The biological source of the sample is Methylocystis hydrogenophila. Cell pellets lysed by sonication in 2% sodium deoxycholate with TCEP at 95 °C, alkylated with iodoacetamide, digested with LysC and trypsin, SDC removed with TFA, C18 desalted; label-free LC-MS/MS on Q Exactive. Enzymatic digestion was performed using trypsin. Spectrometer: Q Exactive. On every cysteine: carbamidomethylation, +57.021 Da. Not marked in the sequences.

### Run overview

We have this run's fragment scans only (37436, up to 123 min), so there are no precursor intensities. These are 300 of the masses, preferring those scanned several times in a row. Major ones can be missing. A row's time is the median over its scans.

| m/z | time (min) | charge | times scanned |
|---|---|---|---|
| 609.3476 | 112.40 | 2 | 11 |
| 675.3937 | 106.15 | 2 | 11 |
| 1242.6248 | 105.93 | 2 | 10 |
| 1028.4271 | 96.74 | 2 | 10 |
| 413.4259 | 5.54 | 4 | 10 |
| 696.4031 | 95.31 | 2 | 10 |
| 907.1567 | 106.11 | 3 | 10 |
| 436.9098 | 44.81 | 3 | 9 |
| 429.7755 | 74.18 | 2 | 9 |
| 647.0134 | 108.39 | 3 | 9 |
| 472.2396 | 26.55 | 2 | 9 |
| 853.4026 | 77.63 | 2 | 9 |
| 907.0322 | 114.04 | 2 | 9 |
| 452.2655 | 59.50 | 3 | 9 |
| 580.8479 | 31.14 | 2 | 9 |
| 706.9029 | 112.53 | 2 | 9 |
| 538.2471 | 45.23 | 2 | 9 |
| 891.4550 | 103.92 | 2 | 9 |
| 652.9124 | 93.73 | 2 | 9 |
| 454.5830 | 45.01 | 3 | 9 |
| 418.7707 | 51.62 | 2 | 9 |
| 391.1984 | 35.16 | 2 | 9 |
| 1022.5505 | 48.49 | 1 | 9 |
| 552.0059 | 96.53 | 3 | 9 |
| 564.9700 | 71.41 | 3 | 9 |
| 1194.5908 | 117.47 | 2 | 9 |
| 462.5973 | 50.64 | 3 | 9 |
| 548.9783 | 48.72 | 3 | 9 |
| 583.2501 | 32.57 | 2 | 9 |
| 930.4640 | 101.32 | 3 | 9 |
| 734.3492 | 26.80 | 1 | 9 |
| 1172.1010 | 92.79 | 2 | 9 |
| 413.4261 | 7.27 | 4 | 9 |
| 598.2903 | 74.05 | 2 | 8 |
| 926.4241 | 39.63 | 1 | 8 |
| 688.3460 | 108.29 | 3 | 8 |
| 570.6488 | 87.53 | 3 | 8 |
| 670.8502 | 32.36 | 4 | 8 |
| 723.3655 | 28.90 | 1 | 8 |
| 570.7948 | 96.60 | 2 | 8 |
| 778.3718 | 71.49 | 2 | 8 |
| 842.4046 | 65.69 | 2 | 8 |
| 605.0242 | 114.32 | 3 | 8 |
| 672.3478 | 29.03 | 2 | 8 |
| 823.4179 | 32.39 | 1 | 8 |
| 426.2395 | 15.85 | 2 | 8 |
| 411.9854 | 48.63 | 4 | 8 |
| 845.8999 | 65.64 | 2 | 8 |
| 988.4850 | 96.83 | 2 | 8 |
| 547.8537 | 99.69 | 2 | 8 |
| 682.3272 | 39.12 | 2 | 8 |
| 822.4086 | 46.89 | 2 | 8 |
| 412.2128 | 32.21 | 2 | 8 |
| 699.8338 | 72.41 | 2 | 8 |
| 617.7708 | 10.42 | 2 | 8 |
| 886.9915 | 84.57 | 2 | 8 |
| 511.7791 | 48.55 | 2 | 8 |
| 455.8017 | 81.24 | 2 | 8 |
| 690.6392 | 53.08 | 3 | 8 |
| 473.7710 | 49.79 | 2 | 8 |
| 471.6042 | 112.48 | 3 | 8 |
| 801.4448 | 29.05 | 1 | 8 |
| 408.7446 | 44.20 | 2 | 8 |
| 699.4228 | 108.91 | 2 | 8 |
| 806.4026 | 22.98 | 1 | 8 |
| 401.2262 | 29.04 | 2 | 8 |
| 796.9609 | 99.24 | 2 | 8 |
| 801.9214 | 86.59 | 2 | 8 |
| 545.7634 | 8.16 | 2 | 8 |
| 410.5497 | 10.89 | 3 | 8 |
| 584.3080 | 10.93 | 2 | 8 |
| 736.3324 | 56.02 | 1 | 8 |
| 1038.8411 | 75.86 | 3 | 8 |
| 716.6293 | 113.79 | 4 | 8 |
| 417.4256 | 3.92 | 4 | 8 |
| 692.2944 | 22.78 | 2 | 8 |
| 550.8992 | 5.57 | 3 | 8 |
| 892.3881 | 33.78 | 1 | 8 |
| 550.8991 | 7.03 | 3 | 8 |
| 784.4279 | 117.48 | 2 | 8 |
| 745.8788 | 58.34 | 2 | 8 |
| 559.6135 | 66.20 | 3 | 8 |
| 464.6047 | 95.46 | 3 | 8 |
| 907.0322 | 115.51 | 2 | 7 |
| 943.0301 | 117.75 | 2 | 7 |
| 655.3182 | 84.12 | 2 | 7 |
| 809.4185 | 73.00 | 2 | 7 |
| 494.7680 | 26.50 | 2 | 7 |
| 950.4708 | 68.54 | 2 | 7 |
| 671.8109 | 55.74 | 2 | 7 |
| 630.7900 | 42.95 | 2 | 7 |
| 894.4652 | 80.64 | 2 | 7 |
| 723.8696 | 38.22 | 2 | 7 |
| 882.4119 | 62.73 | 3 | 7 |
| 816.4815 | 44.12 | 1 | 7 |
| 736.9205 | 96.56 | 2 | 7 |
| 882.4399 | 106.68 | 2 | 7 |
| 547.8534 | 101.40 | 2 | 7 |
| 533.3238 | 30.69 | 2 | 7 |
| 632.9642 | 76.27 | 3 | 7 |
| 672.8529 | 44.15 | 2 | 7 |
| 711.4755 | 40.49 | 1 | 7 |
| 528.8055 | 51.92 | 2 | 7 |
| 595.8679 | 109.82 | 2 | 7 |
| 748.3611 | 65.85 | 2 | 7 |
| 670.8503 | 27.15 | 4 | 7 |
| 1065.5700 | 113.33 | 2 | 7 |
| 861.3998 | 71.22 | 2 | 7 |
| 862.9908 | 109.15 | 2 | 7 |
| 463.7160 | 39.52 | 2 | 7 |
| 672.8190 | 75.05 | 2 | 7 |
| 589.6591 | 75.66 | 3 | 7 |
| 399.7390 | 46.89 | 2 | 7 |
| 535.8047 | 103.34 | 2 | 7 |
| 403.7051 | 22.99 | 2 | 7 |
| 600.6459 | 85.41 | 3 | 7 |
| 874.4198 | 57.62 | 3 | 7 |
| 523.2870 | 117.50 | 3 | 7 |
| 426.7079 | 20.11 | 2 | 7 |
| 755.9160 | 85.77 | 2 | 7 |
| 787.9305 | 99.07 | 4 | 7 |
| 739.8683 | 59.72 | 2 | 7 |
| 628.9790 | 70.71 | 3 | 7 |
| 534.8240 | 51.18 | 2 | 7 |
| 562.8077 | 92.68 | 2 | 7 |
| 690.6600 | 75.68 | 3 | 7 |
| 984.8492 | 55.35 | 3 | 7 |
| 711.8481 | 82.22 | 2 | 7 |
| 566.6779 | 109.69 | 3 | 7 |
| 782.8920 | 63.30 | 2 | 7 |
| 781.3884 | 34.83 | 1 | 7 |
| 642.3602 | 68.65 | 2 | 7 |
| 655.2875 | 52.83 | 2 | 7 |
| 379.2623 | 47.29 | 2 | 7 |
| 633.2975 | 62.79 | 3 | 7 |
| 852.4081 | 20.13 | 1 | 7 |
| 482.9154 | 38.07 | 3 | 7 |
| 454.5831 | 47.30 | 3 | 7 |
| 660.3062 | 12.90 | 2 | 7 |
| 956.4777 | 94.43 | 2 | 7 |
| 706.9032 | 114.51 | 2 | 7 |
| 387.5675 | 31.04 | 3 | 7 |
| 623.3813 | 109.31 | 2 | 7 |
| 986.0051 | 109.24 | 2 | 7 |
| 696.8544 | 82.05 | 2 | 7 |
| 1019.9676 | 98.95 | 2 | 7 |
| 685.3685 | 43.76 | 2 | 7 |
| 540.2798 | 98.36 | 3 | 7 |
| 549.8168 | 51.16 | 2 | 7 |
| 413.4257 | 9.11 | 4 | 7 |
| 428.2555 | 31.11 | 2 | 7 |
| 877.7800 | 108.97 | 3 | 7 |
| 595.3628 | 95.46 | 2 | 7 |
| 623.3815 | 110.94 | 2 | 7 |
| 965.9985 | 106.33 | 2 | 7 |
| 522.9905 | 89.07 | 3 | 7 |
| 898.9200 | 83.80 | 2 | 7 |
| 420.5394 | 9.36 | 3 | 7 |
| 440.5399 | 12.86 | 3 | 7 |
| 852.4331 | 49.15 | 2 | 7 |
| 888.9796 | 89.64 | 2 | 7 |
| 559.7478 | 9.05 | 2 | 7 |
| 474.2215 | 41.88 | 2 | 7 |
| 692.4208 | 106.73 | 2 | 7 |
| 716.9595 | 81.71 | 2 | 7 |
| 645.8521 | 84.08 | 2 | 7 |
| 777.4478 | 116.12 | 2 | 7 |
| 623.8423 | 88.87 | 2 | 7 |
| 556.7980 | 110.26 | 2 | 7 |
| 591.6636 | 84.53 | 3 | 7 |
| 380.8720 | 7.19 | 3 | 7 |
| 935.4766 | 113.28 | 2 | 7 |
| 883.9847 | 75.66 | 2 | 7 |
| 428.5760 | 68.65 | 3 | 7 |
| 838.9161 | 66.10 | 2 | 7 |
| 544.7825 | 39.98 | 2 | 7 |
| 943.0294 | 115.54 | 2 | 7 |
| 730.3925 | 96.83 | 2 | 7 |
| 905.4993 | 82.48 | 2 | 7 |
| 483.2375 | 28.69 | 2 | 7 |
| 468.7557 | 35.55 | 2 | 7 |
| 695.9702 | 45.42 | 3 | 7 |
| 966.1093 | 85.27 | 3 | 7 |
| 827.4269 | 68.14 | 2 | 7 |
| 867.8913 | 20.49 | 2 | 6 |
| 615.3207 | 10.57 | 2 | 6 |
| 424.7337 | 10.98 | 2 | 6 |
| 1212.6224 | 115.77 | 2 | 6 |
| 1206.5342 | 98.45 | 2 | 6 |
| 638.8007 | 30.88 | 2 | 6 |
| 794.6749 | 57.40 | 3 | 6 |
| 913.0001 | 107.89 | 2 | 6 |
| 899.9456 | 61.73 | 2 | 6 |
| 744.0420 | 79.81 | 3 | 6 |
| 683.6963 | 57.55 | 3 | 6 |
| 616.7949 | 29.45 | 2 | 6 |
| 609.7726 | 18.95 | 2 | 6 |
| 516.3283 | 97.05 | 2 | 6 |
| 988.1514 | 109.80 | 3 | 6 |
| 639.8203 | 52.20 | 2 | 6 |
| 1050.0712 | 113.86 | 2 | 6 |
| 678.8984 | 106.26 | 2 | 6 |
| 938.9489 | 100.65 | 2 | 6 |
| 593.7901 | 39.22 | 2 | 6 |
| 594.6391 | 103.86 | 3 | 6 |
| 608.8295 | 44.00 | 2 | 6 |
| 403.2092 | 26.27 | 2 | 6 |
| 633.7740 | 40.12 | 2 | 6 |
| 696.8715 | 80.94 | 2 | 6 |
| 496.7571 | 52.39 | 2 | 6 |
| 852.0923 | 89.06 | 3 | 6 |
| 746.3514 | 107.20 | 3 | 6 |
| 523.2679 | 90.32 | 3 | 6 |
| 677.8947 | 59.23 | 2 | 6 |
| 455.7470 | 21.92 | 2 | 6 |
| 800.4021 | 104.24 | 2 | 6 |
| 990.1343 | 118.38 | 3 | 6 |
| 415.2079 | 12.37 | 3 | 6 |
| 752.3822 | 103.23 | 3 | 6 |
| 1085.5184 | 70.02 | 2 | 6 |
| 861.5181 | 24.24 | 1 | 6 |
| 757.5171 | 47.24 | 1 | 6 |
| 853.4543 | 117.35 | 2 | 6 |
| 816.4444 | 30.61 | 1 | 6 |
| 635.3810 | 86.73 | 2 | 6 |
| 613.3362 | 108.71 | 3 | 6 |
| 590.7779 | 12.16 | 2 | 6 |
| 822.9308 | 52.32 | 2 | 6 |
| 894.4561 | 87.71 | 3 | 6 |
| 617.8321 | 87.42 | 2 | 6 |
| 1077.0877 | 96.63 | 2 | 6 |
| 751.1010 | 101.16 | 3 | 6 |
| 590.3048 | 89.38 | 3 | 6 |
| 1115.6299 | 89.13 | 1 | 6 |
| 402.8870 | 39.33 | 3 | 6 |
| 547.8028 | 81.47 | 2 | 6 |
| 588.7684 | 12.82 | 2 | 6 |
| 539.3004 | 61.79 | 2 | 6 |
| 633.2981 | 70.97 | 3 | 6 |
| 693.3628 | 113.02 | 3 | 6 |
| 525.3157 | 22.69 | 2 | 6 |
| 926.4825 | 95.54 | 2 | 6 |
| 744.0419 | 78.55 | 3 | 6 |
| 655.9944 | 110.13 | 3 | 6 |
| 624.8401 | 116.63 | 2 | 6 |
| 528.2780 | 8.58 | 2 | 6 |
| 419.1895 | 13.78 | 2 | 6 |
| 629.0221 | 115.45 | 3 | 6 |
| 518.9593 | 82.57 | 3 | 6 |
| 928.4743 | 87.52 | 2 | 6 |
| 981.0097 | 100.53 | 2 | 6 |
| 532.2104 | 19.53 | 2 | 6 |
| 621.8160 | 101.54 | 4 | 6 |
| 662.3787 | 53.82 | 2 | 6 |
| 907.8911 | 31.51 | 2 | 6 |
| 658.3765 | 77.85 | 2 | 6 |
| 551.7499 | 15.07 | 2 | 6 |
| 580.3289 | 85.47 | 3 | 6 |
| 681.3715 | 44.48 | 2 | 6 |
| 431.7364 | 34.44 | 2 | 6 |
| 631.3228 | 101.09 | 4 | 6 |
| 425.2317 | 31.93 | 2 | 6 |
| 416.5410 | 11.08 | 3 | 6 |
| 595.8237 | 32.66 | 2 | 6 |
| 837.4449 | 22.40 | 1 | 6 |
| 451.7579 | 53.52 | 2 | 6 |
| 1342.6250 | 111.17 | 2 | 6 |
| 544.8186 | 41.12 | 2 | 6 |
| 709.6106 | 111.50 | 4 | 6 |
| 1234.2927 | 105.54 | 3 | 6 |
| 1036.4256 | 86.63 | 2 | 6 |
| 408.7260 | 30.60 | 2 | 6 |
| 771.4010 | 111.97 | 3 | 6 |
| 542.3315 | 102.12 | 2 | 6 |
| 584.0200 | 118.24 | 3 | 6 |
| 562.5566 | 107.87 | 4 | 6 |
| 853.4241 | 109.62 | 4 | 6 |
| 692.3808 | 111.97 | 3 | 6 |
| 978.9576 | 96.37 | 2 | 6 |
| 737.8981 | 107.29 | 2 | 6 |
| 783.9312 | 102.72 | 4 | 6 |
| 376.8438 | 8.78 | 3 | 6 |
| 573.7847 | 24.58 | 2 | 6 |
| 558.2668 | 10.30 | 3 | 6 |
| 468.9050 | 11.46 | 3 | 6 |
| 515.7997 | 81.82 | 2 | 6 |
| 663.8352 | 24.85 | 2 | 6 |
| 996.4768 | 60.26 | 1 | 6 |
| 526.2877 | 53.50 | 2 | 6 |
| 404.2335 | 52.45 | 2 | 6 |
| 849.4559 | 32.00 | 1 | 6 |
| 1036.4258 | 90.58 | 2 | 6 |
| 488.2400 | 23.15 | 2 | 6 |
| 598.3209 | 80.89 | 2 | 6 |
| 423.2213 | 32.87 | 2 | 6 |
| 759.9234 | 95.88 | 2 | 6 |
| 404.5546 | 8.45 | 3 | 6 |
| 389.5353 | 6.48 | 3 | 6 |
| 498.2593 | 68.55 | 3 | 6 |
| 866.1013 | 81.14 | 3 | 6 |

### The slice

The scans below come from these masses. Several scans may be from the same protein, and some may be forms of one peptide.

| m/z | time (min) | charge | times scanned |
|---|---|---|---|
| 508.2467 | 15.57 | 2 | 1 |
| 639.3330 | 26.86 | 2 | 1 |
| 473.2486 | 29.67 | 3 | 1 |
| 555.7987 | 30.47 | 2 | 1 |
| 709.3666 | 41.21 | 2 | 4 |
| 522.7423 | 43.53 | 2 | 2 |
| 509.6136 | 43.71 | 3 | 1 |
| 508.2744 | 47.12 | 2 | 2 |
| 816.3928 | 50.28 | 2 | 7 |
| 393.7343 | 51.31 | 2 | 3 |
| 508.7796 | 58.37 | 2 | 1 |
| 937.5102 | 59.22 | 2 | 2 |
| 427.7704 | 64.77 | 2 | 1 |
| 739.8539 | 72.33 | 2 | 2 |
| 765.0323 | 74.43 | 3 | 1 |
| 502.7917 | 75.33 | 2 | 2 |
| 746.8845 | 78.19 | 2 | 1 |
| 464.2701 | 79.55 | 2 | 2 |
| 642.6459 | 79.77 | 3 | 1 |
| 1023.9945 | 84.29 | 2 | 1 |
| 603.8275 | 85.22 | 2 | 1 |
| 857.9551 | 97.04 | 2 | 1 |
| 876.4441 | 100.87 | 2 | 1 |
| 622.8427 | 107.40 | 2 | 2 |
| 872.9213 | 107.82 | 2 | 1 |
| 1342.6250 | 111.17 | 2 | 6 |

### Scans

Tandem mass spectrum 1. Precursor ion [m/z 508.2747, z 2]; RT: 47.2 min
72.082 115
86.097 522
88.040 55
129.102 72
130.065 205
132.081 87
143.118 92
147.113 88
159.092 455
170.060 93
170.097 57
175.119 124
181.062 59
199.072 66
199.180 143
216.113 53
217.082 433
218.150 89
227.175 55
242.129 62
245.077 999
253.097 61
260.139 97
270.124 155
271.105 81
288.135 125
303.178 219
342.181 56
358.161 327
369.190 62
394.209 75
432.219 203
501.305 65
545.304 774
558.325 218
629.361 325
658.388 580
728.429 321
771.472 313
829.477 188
Ranking: {"DELIIEQR": "almost certain"}
From: DNA-directed RNA polymerase subunit beta' (rpoC, A0A3G8M113, Methylocystis rosea)
Peak identities: 86.097 = imm. L/I; 88.040 = a1+; 175.119 = y1+; 199.180 = int. LI-CO; 217.082 = a2+; 227.175 = int. LI; 245.077 = b2+; 303.178 = y2+; 358.161 = b3+; 432.219 = y3+; 545.304 = y4+; 658.388 = y5+; 771.472 = y6+

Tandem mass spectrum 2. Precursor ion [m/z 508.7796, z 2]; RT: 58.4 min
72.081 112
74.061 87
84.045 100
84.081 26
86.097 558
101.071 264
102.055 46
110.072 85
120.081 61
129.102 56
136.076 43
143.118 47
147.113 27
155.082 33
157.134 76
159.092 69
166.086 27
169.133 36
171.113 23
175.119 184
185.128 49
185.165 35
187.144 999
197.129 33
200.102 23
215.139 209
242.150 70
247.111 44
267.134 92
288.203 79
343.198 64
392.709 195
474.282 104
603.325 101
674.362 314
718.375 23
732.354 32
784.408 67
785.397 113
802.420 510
Ranking: {"TLQAEWIR": "almost certain"}
From: CCA tRNA nucleotidyltransferase (EHO51_06710, A0A3G8M408, Methylocystis rosea)
Peak identities: 74.061 = a1+; 84.045 = imm. E-H2O; 86.097 = imm. L/I; 101.071 = imm. Q; 102.055 = imm. E; 159.092 = imm. W; 175.119 = y1+; 187.144 = a2+; 197.129 = b2-H2O+; 200.102 = int. QA; 215.139 = b2+; 242.150 = int. LQ; 288.203 = y2+; 343.198 = b3+; 392.709 = y6-H2O++; 474.282 = y3+; 603.325 = y4+; 674.362 = y5+; 784.408 = y6-H2O+; 785.397 = y6-NH3+; 802.420 = y6+

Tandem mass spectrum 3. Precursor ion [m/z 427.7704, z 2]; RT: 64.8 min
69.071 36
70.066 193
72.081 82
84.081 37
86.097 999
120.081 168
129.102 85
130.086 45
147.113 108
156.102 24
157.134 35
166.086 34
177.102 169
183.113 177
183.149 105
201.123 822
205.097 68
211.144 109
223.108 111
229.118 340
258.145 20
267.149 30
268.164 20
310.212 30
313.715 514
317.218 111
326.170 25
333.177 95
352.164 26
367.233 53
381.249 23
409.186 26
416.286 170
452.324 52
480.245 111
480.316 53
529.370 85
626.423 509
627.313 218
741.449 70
Ranking: {"IDPLVGLK": "almost certain"}
From: DNA-directed RNA polymerase subunit beta' (rpoC, A0A3G8M113, Methylocystis rosea)
Peak identities: 70.066 = imm. P; 72.081 = imm. V; 84.081 = imm. K-NH3; 86.097 = imm. L/I; 129.102 = y1-H2O+; 130.086 = y1-NH3+; 147.113 = y1+; 183.149 = int. PL-CO; 201.123 = a2+; 211.144 = int. PL; 229.118 = b2+; 310.212 = int. PLV; 313.715 = y6++; 317.218 = y3+; 326.170 = b3+; 367.233 = int. PLVG; 416.286 = y4+; 480.316 = int. PLVGL; 529.370 = y5+; 626.423 = y6+; 741.449 = y7+

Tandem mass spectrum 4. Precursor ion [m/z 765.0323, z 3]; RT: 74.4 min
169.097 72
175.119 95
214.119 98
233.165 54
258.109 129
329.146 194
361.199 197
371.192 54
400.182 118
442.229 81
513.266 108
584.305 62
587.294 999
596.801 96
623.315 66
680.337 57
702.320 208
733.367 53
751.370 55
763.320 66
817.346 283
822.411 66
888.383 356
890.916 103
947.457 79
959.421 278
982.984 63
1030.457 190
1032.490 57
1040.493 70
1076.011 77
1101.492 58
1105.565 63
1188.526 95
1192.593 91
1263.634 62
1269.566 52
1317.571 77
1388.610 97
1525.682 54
Ranking: no confident match

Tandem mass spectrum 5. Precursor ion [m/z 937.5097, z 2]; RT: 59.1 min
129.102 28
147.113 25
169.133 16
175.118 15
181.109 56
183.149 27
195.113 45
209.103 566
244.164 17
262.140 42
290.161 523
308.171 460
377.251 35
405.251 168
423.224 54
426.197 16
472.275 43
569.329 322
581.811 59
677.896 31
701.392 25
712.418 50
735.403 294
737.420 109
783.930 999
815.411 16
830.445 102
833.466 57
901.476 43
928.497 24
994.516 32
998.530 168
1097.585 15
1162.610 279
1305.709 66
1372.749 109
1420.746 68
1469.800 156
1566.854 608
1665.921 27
Ranking: unknown

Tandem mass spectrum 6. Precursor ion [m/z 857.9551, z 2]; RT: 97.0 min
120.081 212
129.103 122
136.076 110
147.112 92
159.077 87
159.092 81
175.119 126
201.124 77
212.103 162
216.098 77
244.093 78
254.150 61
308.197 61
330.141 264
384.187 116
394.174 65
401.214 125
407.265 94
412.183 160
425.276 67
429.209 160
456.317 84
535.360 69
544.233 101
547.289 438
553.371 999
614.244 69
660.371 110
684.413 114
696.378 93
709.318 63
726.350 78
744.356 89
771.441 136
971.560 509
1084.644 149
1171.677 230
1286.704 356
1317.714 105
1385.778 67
Ranking: {"TGGNVDSILSSMPPLVK": "almost certain"}
From: Oxygen-dependent coproporphyrinogen-III oxidase (hemF, A0A3G8M3K7, Methylocystis rosea)
Peak identities: 129.103 = y1-H2O+; 147.112 = y1+; 159.077 = b2+; 201.124 = int. SI; 216.098 = b3+; 308.197 = int. PPL; 330.141 = b4+; 401.214 = a5+; 407.265 = int. PPLV; 412.183 = b5-NH3+; 429.209 = b5+; 456.317 = y4+; 544.233 = b6+; 553.371 = y5+; 614.244 = b7-NH3+; 684.413 = y6+; 744.356 = b8+; 771.441 = y7+; 971.560 = y9+; 1084.644 = y10+; 1171.677 = y11+; 1286.704 = y12+; 1385.778 = y13+

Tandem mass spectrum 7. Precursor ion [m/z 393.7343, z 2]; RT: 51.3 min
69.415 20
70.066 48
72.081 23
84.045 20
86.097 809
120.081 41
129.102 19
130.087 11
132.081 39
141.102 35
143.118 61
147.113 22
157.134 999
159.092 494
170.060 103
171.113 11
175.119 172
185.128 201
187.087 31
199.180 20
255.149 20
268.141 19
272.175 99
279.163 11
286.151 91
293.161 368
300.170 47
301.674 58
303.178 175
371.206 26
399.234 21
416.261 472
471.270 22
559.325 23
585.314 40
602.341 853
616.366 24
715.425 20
Ranking: {"LAWLGAR": "about even"}
From: beta-N-acetylhexosaminidase (nagZ, A0ABX6EFN6, Methylocystis rosea), if the peptide is right
Peak identities: 86.097 = imm. L/I; 143.118 = int. LG-CO; 157.134 = a2+; 159.092 = imm. W; 171.113 = int. LG; 175.119 = y1+; 185.128 = b2+; 272.175 = int. WL-CO; 286.151 = y3-NH3+; 293.161 = y5-NH3++; 300.170 = int. WL; 301.674 = y5++; 303.178 = y3+; 371.206 = b3+; 399.234 = y4-NH3+; 416.261 = y4+; 585.314 = y5-NH3+; 602.341 = y5+

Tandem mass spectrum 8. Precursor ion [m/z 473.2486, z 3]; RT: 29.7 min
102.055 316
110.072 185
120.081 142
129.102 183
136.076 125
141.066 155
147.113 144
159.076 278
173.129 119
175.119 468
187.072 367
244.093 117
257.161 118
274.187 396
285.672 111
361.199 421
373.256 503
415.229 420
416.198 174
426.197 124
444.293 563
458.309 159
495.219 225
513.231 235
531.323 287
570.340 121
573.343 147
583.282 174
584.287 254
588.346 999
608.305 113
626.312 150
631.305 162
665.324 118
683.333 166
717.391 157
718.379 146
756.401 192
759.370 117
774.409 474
Ranking: {"SPGTTSLGEGSAVVR": "almost certain"}
From: Energy transducer TonB (F7D13_11005, A0ABX6EJ95, Methylocystis rosea)
Peak identities: 102.055 = imm. E; 141.066 = int. GT-H2O; 159.076 = int. GT; 175.119 = y1+; 187.072 = int. GE; 244.093 = int. GEG; 257.161 = y2-NH3+; 274.187 = y2+; 285.672 = y6-H2O++; 373.256 = y3+; 426.197 = b5-H2O+; 444.293 = y4+; 513.231 = b6-H2O+; 531.323 = y5+; 570.340 = y6-H2O+; 588.346 = y6+; 626.312 = b7-H2O+; 683.333 = b8-H2O+; 717.391 = y7+; 756.401 = y8-H2O+; 774.409 = y8+

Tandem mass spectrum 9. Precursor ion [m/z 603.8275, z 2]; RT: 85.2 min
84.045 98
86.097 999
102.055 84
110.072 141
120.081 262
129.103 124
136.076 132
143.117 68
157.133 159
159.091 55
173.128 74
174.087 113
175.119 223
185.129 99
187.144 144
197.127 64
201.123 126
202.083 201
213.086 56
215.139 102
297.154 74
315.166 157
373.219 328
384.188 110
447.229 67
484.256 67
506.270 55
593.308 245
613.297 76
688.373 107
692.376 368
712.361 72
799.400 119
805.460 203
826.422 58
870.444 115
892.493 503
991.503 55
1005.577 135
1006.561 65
Ranking: {"NSLSIVSSMLR": "almost certain"}
From: histidine kinase (F7D13_01840, A0ABX6ED83, Methylocystis rosea)
Peak identities: 86.097 = imm. L/I; 173.128 = int. SL-CO; 174.087 = a2+; 175.119 = y1+; 201.123 = int. SL; 202.083 = b2+; 315.166 = b3+; 384.188 = b4-H2O+; 506.270 = y4+; 593.308 = y5+; 692.376 = y6+; 805.460 = y7+; 892.493 = y8+; 1005.577 = y9+

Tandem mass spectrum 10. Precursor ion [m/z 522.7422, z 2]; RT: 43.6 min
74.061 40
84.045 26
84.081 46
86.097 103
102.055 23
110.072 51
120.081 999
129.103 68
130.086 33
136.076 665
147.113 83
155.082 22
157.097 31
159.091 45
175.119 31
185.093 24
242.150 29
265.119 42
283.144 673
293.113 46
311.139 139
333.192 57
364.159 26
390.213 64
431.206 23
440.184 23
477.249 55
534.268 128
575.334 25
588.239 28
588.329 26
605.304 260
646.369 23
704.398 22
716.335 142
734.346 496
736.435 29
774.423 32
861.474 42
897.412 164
Ranking: {"FYEAGSGWK": "almost certain"}
From: Lipoprotein (F7D13_09175, A0ABX6EHF1, Methylocystis rosea)
Peak identities: 84.045 = imm. E-H2O; 84.081 = imm. K-NH3; 102.055 = imm. E; 120.081 = imm. F; 129.103 = y1-H2O+; 130.086 = y1-NH3+; 136.076 = imm. Y; 147.113 = y1+; 159.091 = imm. W; 265.119 = int. YE-CO; 283.144 = a2+; 293.113 = int. YE; 311.139 = b2+; 333.192 = y2+; 390.213 = y3+; 440.184 = b3+; 477.249 = y4+; 534.268 = y5+; 605.304 = y6+; 716.335 = y7-H2O+; 734.346 = y7+; 897.412 = y8+

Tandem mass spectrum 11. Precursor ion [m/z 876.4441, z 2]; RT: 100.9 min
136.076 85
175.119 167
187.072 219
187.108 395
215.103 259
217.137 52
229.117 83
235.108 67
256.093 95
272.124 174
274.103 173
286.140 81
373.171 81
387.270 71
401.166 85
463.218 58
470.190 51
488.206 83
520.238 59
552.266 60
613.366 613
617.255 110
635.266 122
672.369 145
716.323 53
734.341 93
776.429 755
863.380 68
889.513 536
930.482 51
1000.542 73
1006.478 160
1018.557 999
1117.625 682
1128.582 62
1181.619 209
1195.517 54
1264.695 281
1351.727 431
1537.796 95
Ranking: no peptide assigned

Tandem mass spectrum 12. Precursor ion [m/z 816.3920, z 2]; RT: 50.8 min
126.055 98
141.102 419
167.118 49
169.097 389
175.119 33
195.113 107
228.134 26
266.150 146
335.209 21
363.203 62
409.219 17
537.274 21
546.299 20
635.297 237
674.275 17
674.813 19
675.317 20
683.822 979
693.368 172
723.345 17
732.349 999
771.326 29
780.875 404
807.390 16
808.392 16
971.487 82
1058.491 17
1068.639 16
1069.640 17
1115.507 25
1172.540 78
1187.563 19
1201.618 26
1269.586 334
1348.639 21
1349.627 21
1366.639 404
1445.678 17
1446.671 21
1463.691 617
Ranking: {"APPPPGGSYDGVQSFR": "almost certain"}
From: Energy transducer TonB (F7D13_11005, A0ABX6EJ95, Methylocystis rosea)
Peak identities: 141.102 = a2+; 167.118 = int. PP-CO; 169.097 = b2+; 175.119 = y1+; 195.113 = int. PP; 228.134 = int. VQ; 266.150 = b3+; 335.209 = a4+; 363.203 = b4+; 409.219 = y3+; 537.274 = y4+; 635.297 = y12++; 674.813 = y13-H2O++; 675.317 = y13-H2O++ isotope; 683.822 = y13++; 693.368 = y6+; 723.345 = y14-H2O++; 732.349 = y14++; 780.875 = y15++; 807.390 = prec-H2O++; 808.392 = y7+; 1058.491 = y9+; 1115.507 = y10+; 1172.540 = y11+; 1269.586 = y12+; 1348.639 = y13-H2O+; 1366.639 = y13+; 1445.678 = y14-H2O+; 1446.671 = y14-NH3+; 1463.691 = y14+

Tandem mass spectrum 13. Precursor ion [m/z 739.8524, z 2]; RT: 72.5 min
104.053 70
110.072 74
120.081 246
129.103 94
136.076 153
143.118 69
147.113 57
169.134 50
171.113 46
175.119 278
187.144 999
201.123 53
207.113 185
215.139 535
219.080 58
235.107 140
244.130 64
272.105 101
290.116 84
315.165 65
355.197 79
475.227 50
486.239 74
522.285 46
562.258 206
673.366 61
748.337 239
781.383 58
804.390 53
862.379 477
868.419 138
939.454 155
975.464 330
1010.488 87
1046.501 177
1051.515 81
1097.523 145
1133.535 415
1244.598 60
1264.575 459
Ranking: {"SFFSAASFQETTR": "highly likely"}
From: DNA-directed RNA polymerase subunit beta' (rpoC, A0A3G8M113, Methylocystis rosea)
Peak identities: 120.081 = imm. F; 175.119 = y1+; 207.113 = a2+; 235.107 = b2+; 781.383 = y6+; 868.419 = y7+; 939.454 = y8+; 1010.488 = y9+; 1097.523 = y10+; 1244.598 = y11+

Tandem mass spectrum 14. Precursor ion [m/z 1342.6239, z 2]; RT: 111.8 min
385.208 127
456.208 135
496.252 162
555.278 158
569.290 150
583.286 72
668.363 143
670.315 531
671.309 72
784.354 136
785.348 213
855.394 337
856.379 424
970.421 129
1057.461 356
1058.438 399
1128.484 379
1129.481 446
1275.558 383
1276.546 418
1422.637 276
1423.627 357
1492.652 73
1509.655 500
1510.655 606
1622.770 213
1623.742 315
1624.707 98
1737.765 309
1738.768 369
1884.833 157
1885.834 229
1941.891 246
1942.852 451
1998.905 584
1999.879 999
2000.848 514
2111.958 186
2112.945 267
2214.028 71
Ranking: unidentified

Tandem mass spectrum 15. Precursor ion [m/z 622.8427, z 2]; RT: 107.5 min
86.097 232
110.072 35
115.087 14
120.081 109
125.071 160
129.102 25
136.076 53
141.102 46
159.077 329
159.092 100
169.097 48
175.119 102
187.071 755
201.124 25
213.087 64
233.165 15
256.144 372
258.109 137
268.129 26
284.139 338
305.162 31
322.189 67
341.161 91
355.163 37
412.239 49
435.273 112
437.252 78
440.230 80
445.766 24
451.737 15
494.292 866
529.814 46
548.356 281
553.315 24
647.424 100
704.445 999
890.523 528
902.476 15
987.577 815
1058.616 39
Ranking: {"DAAPWGVILFR": "almost certain"}
From: beta-N-acetylhexosaminidase (nagZ, A0ABX6EFN6, Methylocystis rosea)
Peak identities: 86.097 = imm. L/I; 120.081 = imm. F; 141.102 = int. AP-CO; 159.077 = a2+; 159.092 = imm. W; 169.097 = int. AP; 175.119 = y1+; 187.071 = b2+; 256.144 = int. PW-CO; 258.109 = b3+; 284.139 = int. PW; 305.162 = y2-NH3+; 322.189 = y2+; 341.161 = int. PWG; 355.163 = b4+; 435.273 = y3+; 437.252 = y7-NH3++; 440.230 = int. PWGV; 445.766 = y7++; 494.292 = y8++; 529.814 = y9++; 548.356 = y4+; 553.315 = int. PWGVI; 647.424 = y5+; 704.445 = y6+; 890.523 = y7+; 987.577 = y8+; 1058.616 = y9+

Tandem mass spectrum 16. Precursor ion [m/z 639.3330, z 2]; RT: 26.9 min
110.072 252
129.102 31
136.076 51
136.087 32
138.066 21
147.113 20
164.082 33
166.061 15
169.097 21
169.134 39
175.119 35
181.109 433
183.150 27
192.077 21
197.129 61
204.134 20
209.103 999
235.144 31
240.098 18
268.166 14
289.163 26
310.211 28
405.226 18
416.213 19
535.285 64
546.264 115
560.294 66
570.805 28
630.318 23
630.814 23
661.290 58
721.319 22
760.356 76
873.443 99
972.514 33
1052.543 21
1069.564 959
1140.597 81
Ranking: {"HAPVLVDQEGGR": "almost certain"}
From: beta-N-acetylhexosaminidase (nagZ, A0ABX6EFN6, Methylocystis rosea)
Peak identities: 110.072 = imm. H; 169.097 = int. AP; 169.134 = int. PV-CO; 175.119 = y1+; 181.109 = a2+; 197.129 = int. PV; 209.103 = b2+; 268.166 = int. APV; 289.163 = y3+; 310.211 = int. PVL; 405.226 = b4+; 535.285 = y10++; 546.264 = y5+; 570.805 = y11++; 630.814 = prec-NH3++; 661.290 = y6+; 760.356 = y7+; 873.443 = y8+; 972.514 = y9+; 1052.543 = y10-NH3+; 1069.564 = y10+; 1140.597 = y11+

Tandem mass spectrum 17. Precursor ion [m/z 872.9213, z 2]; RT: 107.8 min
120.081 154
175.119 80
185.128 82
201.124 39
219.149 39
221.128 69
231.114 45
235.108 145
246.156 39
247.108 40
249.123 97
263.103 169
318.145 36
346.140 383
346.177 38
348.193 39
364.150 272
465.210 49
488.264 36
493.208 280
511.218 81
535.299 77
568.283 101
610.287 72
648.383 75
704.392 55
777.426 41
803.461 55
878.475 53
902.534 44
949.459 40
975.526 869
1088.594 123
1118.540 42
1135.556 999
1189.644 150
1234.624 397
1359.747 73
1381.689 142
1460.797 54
Ranking: {"DFTFVCPTEIAAFAR": "almost certain"}
From: Alkyl hydroperoxide reductase C (EHO51_02230, A0A3G8M164, Methylocystis rosea)
Peak identities: 120.081 = imm. F; 175.119 = y1+; 185.128 = int. IA; 221.128 = int. FT-CO; 231.114 = int. FT-H2O; 235.108 = a2+; 246.156 = y2+; 249.123 = int. FT; 263.103 = b2+; 346.140 = b3-H2O+; 348.193 = int. TFV; 364.150 = b3+; 488.264 = y9++; 493.208 = b4-H2O+; 511.218 = b4+; 535.299 = y5+; 568.283 = y10++; 610.287 = b5+; 648.383 = y6+; 777.426 = y7+; 878.475 = y8+; 975.526 = y9+; 1118.540 = y10-NH3+; 1135.556 = y10+; 1234.624 = y11+; 1381.689 = y12+

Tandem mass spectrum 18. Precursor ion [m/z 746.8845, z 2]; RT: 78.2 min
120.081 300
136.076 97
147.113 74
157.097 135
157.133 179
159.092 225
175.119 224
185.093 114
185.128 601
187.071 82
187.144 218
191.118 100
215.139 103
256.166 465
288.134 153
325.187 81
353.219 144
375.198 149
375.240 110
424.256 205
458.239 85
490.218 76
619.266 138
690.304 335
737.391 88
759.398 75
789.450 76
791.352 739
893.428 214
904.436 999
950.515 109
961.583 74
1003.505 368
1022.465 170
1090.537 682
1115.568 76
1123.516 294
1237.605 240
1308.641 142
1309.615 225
Ranking: {"LAAFSVLTAEDAER": "almost certain"}
From: CCA tRNA nucleotidyltransferase (EHO51_06710, A0A3G8M408, Methylocystis rosea)
Peak identities: 120.081 = imm. F; 157.133 = a2+; 175.119 = y1+; 185.128 = b2+; 187.071 = int. DA; 187.144 = int. LT-CO; 215.139 = int. LT; 256.166 = b3+; 375.198 = y3+; 619.266 = y5+; 690.304 = y6+; 791.352 = y7+; 904.436 = y8+; 1003.505 = y9+; 1090.537 = y10+; 1237.605 = y11+; 1308.641 = y12+

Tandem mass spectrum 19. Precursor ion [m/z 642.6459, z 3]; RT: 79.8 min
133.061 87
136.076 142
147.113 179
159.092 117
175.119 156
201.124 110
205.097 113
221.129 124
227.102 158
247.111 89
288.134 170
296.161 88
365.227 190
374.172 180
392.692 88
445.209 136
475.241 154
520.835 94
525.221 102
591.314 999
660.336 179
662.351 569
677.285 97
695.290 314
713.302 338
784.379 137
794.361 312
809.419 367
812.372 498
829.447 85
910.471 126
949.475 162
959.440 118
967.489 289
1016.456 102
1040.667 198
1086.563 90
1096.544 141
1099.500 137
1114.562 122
Ranking: {"AGVHCSTVFGTFAPEFAK": "almost certain"}
From: Oxygen-dependent coproporphyrinogen-III oxidase (hemF, A0A3G8M3K7, Methylocystis rosea)
Peak identities: 147.113 = y1+; 201.124 = y2-NH3+; 205.097 = int. FG; 227.102 = int. PE; 296.161 = y5++; 374.172 = int. PEF; 445.209 = int. FAPE; 475.241 = y9-H2O++; 525.221 = b5+; 591.314 = y5+; 662.351 = y6+; 695.290 = b7-H2O+; 713.302 = b7+; 784.379 = a8+; 794.361 = b8-H2O+; 809.419 = y7+; 812.372 = b8+; 910.471 = y8+; 949.475 = y9-H2O+; 959.440 = b9+; 967.489 = y9+; 1016.456 = b10+; 1096.544 = y10-H2O+; 1099.500 = b11-H2O+; 1114.562 = y10+

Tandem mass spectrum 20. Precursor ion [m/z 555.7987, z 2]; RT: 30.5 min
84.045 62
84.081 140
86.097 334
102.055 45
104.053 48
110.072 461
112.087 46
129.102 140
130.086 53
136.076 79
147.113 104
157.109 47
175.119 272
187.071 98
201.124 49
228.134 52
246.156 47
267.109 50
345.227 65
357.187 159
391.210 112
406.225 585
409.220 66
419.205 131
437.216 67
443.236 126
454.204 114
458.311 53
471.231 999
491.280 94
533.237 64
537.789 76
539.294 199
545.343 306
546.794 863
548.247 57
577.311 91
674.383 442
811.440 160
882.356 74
Ranking: {"EGLHESIVAR": "almost certain"}
From: CCA tRNA nucleotidyltransferase (EHO51_06710, A0A3G8M408, Methylocystis rosea)
Peak identities: 84.045 = imm. E-H2O; 86.097 = imm. L/I; 102.055 = a1+; 110.072 = imm. H; 112.087 = imm. R-NH3; 157.109 = y1-H2O+; 175.119 = y1+; 187.071 = b2+; 201.124 = int. SI; 246.156 = y2+; 267.109 = int. HE; 345.227 = y3+; 406.225 = y7++; 409.220 = a4+; 419.205 = b4-H2O+; 437.216 = b4+; 458.311 = y4+; 491.280 = y9++; 545.343 = y5+; 546.794 = prec-H2O++; 548.247 = b5-H2O+; 674.383 = y6+; 811.440 = y7+

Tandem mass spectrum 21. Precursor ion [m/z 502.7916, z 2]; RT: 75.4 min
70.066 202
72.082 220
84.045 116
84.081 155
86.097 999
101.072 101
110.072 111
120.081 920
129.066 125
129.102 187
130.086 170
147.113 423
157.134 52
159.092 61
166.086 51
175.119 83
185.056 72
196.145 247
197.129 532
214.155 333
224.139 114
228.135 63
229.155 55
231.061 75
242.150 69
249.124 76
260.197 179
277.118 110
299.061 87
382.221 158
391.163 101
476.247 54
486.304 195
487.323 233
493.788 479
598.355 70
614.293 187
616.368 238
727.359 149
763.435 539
Ranking: {"QIFENLLK": "almost certain"}
From: Lipoprotein (F7D13_09175, A0ABX6EHF1, Methylocystis rosea)
Peak identities: 84.045 = imm. E-H2O; 84.081 = imm. K-NH3; 86.097 = imm. L/I; 101.072 = a1+; 120.081 = imm. F; 129.102 = y1-H2O+; 130.086 = y1-NH3+; 147.113 = y1+; 214.155 = a2+; 224.139 = b2-H2O+; 228.135 = int. NL; 242.150 = b2+; 249.124 = int. FE-CO; 260.197 = y2+; 277.118 = int. FE; 382.221 = y6++; 391.163 = int. FEN; 487.323 = y4+; 493.788 = prec-H2O++; 598.355 = y5-H2O+; 614.293 = b5-H2O+; 616.368 = y5+; 763.435 = y6+

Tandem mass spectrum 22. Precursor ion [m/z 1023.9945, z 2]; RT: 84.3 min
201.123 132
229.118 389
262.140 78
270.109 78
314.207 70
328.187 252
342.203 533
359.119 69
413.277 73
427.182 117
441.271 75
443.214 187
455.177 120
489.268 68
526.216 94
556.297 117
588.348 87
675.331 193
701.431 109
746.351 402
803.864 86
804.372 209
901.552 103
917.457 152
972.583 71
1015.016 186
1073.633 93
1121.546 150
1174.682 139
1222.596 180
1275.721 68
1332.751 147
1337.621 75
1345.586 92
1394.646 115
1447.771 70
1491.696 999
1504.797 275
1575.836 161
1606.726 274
Ranking: {"IDIVDPGDTGFLEGEQVDK": "almost certain"}
From: DNA-directed RNA polymerase subunit beta' (rpoC, A0A3G8M113, Methylocystis rosea)
Peak identities: 201.123 = a2+; 229.118 = b2+; 262.140 = y2+; 270.109 = int. DPG; 314.207 = a3+; 328.187 = int. DIV; 342.203 = b3+; 413.277 = a4+; 441.271 = b4+; 443.214 = int. DIVD; 489.268 = y4+; 556.297 = b5+; 675.331 = y6+; 746.351 = y14++; 803.864 = y15++; 804.372 = y7+; 917.457 = y8+; 1121.546 = y10+; 1222.596 = y11+; 1337.621 = y12+; 1394.646 = y13+; 1491.696 = y14+; 1606.726 = y15+

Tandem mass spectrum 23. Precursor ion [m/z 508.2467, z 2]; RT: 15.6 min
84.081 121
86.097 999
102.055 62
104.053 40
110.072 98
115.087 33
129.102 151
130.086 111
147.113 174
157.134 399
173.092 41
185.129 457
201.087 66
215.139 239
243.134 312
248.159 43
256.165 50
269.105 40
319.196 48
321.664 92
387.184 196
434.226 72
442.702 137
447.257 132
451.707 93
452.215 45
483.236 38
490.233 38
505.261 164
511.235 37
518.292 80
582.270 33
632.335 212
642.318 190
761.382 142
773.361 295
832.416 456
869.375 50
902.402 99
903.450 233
Ranking: {"LEMHATGEK": "almost certain"}
From: Lipoprotein (F7D13_09175, A0ABX6EHF1, Methylocystis rosea)
Peak identities: 84.081 = imm. K-NH3; 86.097 = imm. L/I; 102.055 = imm. E; 104.053 = imm. M; 110.072 = imm. H; 129.102 = y1-H2O+; 130.086 = y1-NH3+; 147.113 = y1+; 173.092 = int. AT; 215.139 = a2+; 243.134 = b2+; 269.105 = int. MH; 321.664 = y6++; 387.184 = y7++; 434.226 = y4+; 442.702 = y8-H2O++; 451.707 = y8++; 483.236 = a4+; 505.261 = y5+; 511.235 = b4+; 582.270 = b5+; 642.318 = y6+; 773.361 = y7+; 869.375 = b8+; 902.402 = y8+

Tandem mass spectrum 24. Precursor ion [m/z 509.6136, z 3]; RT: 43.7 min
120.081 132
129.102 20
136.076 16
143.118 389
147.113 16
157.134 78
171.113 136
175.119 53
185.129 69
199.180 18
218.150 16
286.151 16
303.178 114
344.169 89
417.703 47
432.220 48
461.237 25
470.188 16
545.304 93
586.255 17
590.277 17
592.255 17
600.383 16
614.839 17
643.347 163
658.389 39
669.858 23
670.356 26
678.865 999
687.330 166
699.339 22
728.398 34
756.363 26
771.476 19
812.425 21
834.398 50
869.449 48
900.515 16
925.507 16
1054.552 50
Against scan 1, the neutral mass is about 511.28 Da heavier. The peaks in common include scan 1's y1+, y2+, y3+, y4+, y5+ and y6+. Moved by the same mass: that scan's b2+ to 756.363 (b8+ here), b3+ to 869.449 (b9+ here).
Ranking: {"AVAGGRDELIIEQR": "almost certain"}
From: DNA-directed RNA polymerase subunit beta' (rpoC, A0A3G8M113, Methylocystis rosea)
Peak identities: 143.118 = a2+; 171.113 = b2+; 175.119 = y1+; 286.151 = y2-NH3+; 303.178 = y2+; 432.220 = y3+; 545.304 = y4+; 614.839 = y10++; 643.347 = y11++; 658.389 = y5+; 669.858 = y12-H2O++; 670.356 = y12-NH3++; 678.865 = y12++; 728.398 = y13++; 756.363 = b8+; 771.476 = y6+; 869.449 = b9+; 900.515 = y7+

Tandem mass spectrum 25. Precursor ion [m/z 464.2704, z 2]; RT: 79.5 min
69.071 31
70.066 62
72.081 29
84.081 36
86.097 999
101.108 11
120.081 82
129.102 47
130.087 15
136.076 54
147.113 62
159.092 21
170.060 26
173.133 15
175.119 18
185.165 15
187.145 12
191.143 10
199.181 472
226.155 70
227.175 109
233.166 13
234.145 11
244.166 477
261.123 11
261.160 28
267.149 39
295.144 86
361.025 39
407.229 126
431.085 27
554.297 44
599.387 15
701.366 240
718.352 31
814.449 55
Ranking: {"IIFFYPK": "almost certain"}
From: Alkyl hydroperoxide reductase C (EHO51_02230, A0A3G8M164, Methylocystis rosea)
Peak identities: 70.066 = imm. P; 84.081 = imm. K-NH3; 86.097 = imm. L/I; 101.108 = imm. K; 120.081 = imm. F; 129.102 = y1-H2O+; 130.087 = y1-NH3+; 136.076 = imm. Y; 147.113 = y1+; 199.181 = a2+; 226.155 = y2-H2O+; 227.175 = b2+; 233.166 = int. IF-CO; 244.166 = y2+; 261.123 = int. YP; 261.160 = int. IF; 267.149 = int. FF-CO; 295.144 = int. FF; 407.229 = y3+; 554.297 = y4+; 701.366 = y5+; 814.449 = y6+

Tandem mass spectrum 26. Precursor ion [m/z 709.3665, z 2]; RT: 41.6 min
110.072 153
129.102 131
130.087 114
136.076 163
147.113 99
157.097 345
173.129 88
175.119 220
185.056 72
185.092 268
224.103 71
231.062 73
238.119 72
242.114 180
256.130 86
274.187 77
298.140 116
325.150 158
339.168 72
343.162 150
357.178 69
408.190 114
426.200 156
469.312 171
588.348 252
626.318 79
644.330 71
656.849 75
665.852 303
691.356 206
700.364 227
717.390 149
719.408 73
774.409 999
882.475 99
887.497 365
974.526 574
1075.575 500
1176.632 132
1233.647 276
The same neutral mass as scan 8, in a different charge state, but 12 min later. Shared peaks include scan 8's y1+, y2+, y6+, y7+ and y8+.
Ranking: {"SPGTTSLGEGSAVVR": "almost certain"}
From: Energy transducer TonB (F7D13_11005, A0ABX6EJ95, Methylocystis rosea)
Peak identities: 157.097 = a2+; 175.119 = y1+; 185.092 = b2+; 224.103 = b3-H2O+; 238.119 = int. PGT-H2O; 242.114 = b3+; 256.130 = int. PGT; 274.187 = y2+; 325.150 = b4-H2O+; 343.162 = b4+; 357.178 = int. PGTT; 426.200 = b5-H2O+; 588.348 = y6+; 626.318 = b7-H2O+; 644.330 = b7+; 656.849 = y14-H2O++; 665.852 = y14++; 700.364 = prec-H2O++; 717.390 = y7+; 774.409 = y8+; 887.497 = y9+; 974.526 = y10+; 1075.575 = y11+; 1176.632 = y12+; 1233.647 = y13+

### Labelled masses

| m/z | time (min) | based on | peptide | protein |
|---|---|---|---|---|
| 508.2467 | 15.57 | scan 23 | LEMHATGEK | Lipoprotein (A0ABX6EHF1) |
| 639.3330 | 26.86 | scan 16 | HAPVLVDQEGGR | nagZ |
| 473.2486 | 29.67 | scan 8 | SPGTTSLGEGSAVVR | Energy transducer TonB (A0ABX6EJ95) |
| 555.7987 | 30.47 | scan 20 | EGLHESIVAR | CCA tRNA nucleotidyltransferase (A0A3G8M408) |
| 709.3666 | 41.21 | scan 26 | SPGTTSLGEGSAVVR | Energy transducer TonB (A0ABX6EJ95) |
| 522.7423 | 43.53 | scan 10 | FYEAGSGWK | Lipoprotein (A0ABX6EHF1) |
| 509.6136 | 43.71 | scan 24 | AVAGGRDELIIEQR | rpoC |
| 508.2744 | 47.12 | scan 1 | DELIIEQR | rpoC |
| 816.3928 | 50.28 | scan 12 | APPPPGGSYDGVQSFR | Energy transducer TonB (A0ABX6EJ95) |
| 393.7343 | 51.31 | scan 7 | LAWLGAR (only a guess) | nagZ, if the peptide is right |
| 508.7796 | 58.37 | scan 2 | TLQAEWIR | CCA tRNA nucleotidyltransferase (A0A3G8M408) |
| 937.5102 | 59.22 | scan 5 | no label | - |
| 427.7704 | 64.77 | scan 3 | IDPLVGLK | rpoC |
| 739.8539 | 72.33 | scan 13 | SFFSAASFQETTR | rpoC |
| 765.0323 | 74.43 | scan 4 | no label | - |
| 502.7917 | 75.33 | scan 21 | QIFENLLK | Lipoprotein (A0ABX6EHF1) |
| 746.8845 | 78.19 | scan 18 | LAAFSVLTAEDAER | CCA tRNA nucleotidyltransferase (A0A3G8M408) |
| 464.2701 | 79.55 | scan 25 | IIFFYPK | Alkyl hydroperoxide reductase C (A0A3G8M164) |
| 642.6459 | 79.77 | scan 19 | AGVHCSTVFGTFAPEFAK | hemF |
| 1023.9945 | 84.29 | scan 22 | IDIVDPGDTGFLEGEQVDK | rpoC |
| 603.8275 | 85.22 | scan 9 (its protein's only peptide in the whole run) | NSLSIVSSMLR | histidine kinase (A0ABX6ED83) (rests on one peptide) |
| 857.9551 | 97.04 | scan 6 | TGGNVDSILSSMPPLVK | hemF |
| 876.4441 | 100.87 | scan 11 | no label | - |
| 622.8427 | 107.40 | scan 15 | DAAPWGVILFR | nagZ |
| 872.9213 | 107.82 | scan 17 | DFTFVCPTEIAAFAR | Alkyl hydroperoxide reductase C (A0A3G8M164) |
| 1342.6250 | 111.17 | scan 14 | no label | - |

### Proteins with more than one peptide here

- Scans 1, 3, 13, 22 and 24: 5 peptides of DNA-directed RNA polymerase subunit beta' (rpoC, A0A3G8M113, Methylocystis rosea). These scans cover residues 1259-1277, 1313-1325, 1336-1343 and 1365-1378 of its 1393 residues.
- Scans 2, 18 and 20: 3 peptides of CCA tRNA nucleotidyltransferase (EHO51_06710, A0A3G8M408, Methylocystis rosea). These scans cover residues 183-192, 261-274 and 382-389 of its 415 residues.
- Scans 6 and 19: 2 peptides of Oxygen-dependent coproporphyrinogen-III oxidase (hemF, A0A3G8M3K7, Methylocystis rosea). These scans cover residues 103-120 and 307-323 of its 325 residues.
- Scans 8, 12 and 26: 2 peptides of Energy transducer TonB (F7D13_11005, A0ABX6EJ95, Methylocystis rosea). These scans cover residues 107-121 and 156-171 of its 173 residues.
- Scans 10, 21 and 23: 3 peptides of Lipoprotein (F7D13_09175, A0ABX6EHF1, Methylocystis rosea). These scans cover residues 39-46, 66-74 and 141-149 of its 159 residues.
- Scans 15 and 16: 2 peptides of beta-N-acetylhexosaminidase (nagZ, A0ABX6EFN6, Methylocystis rosea). These scans cover residues 23-33 and 56-67 of its 335 residues. Scan 7 may belong here too.
- Scans 17 and 25: 2 peptides of Alkyl hydroperoxide reductase C (EHO51_02230, A0A3G8M164, Methylocystis rosea). These scans cover residues 45-66 of its 185 residues.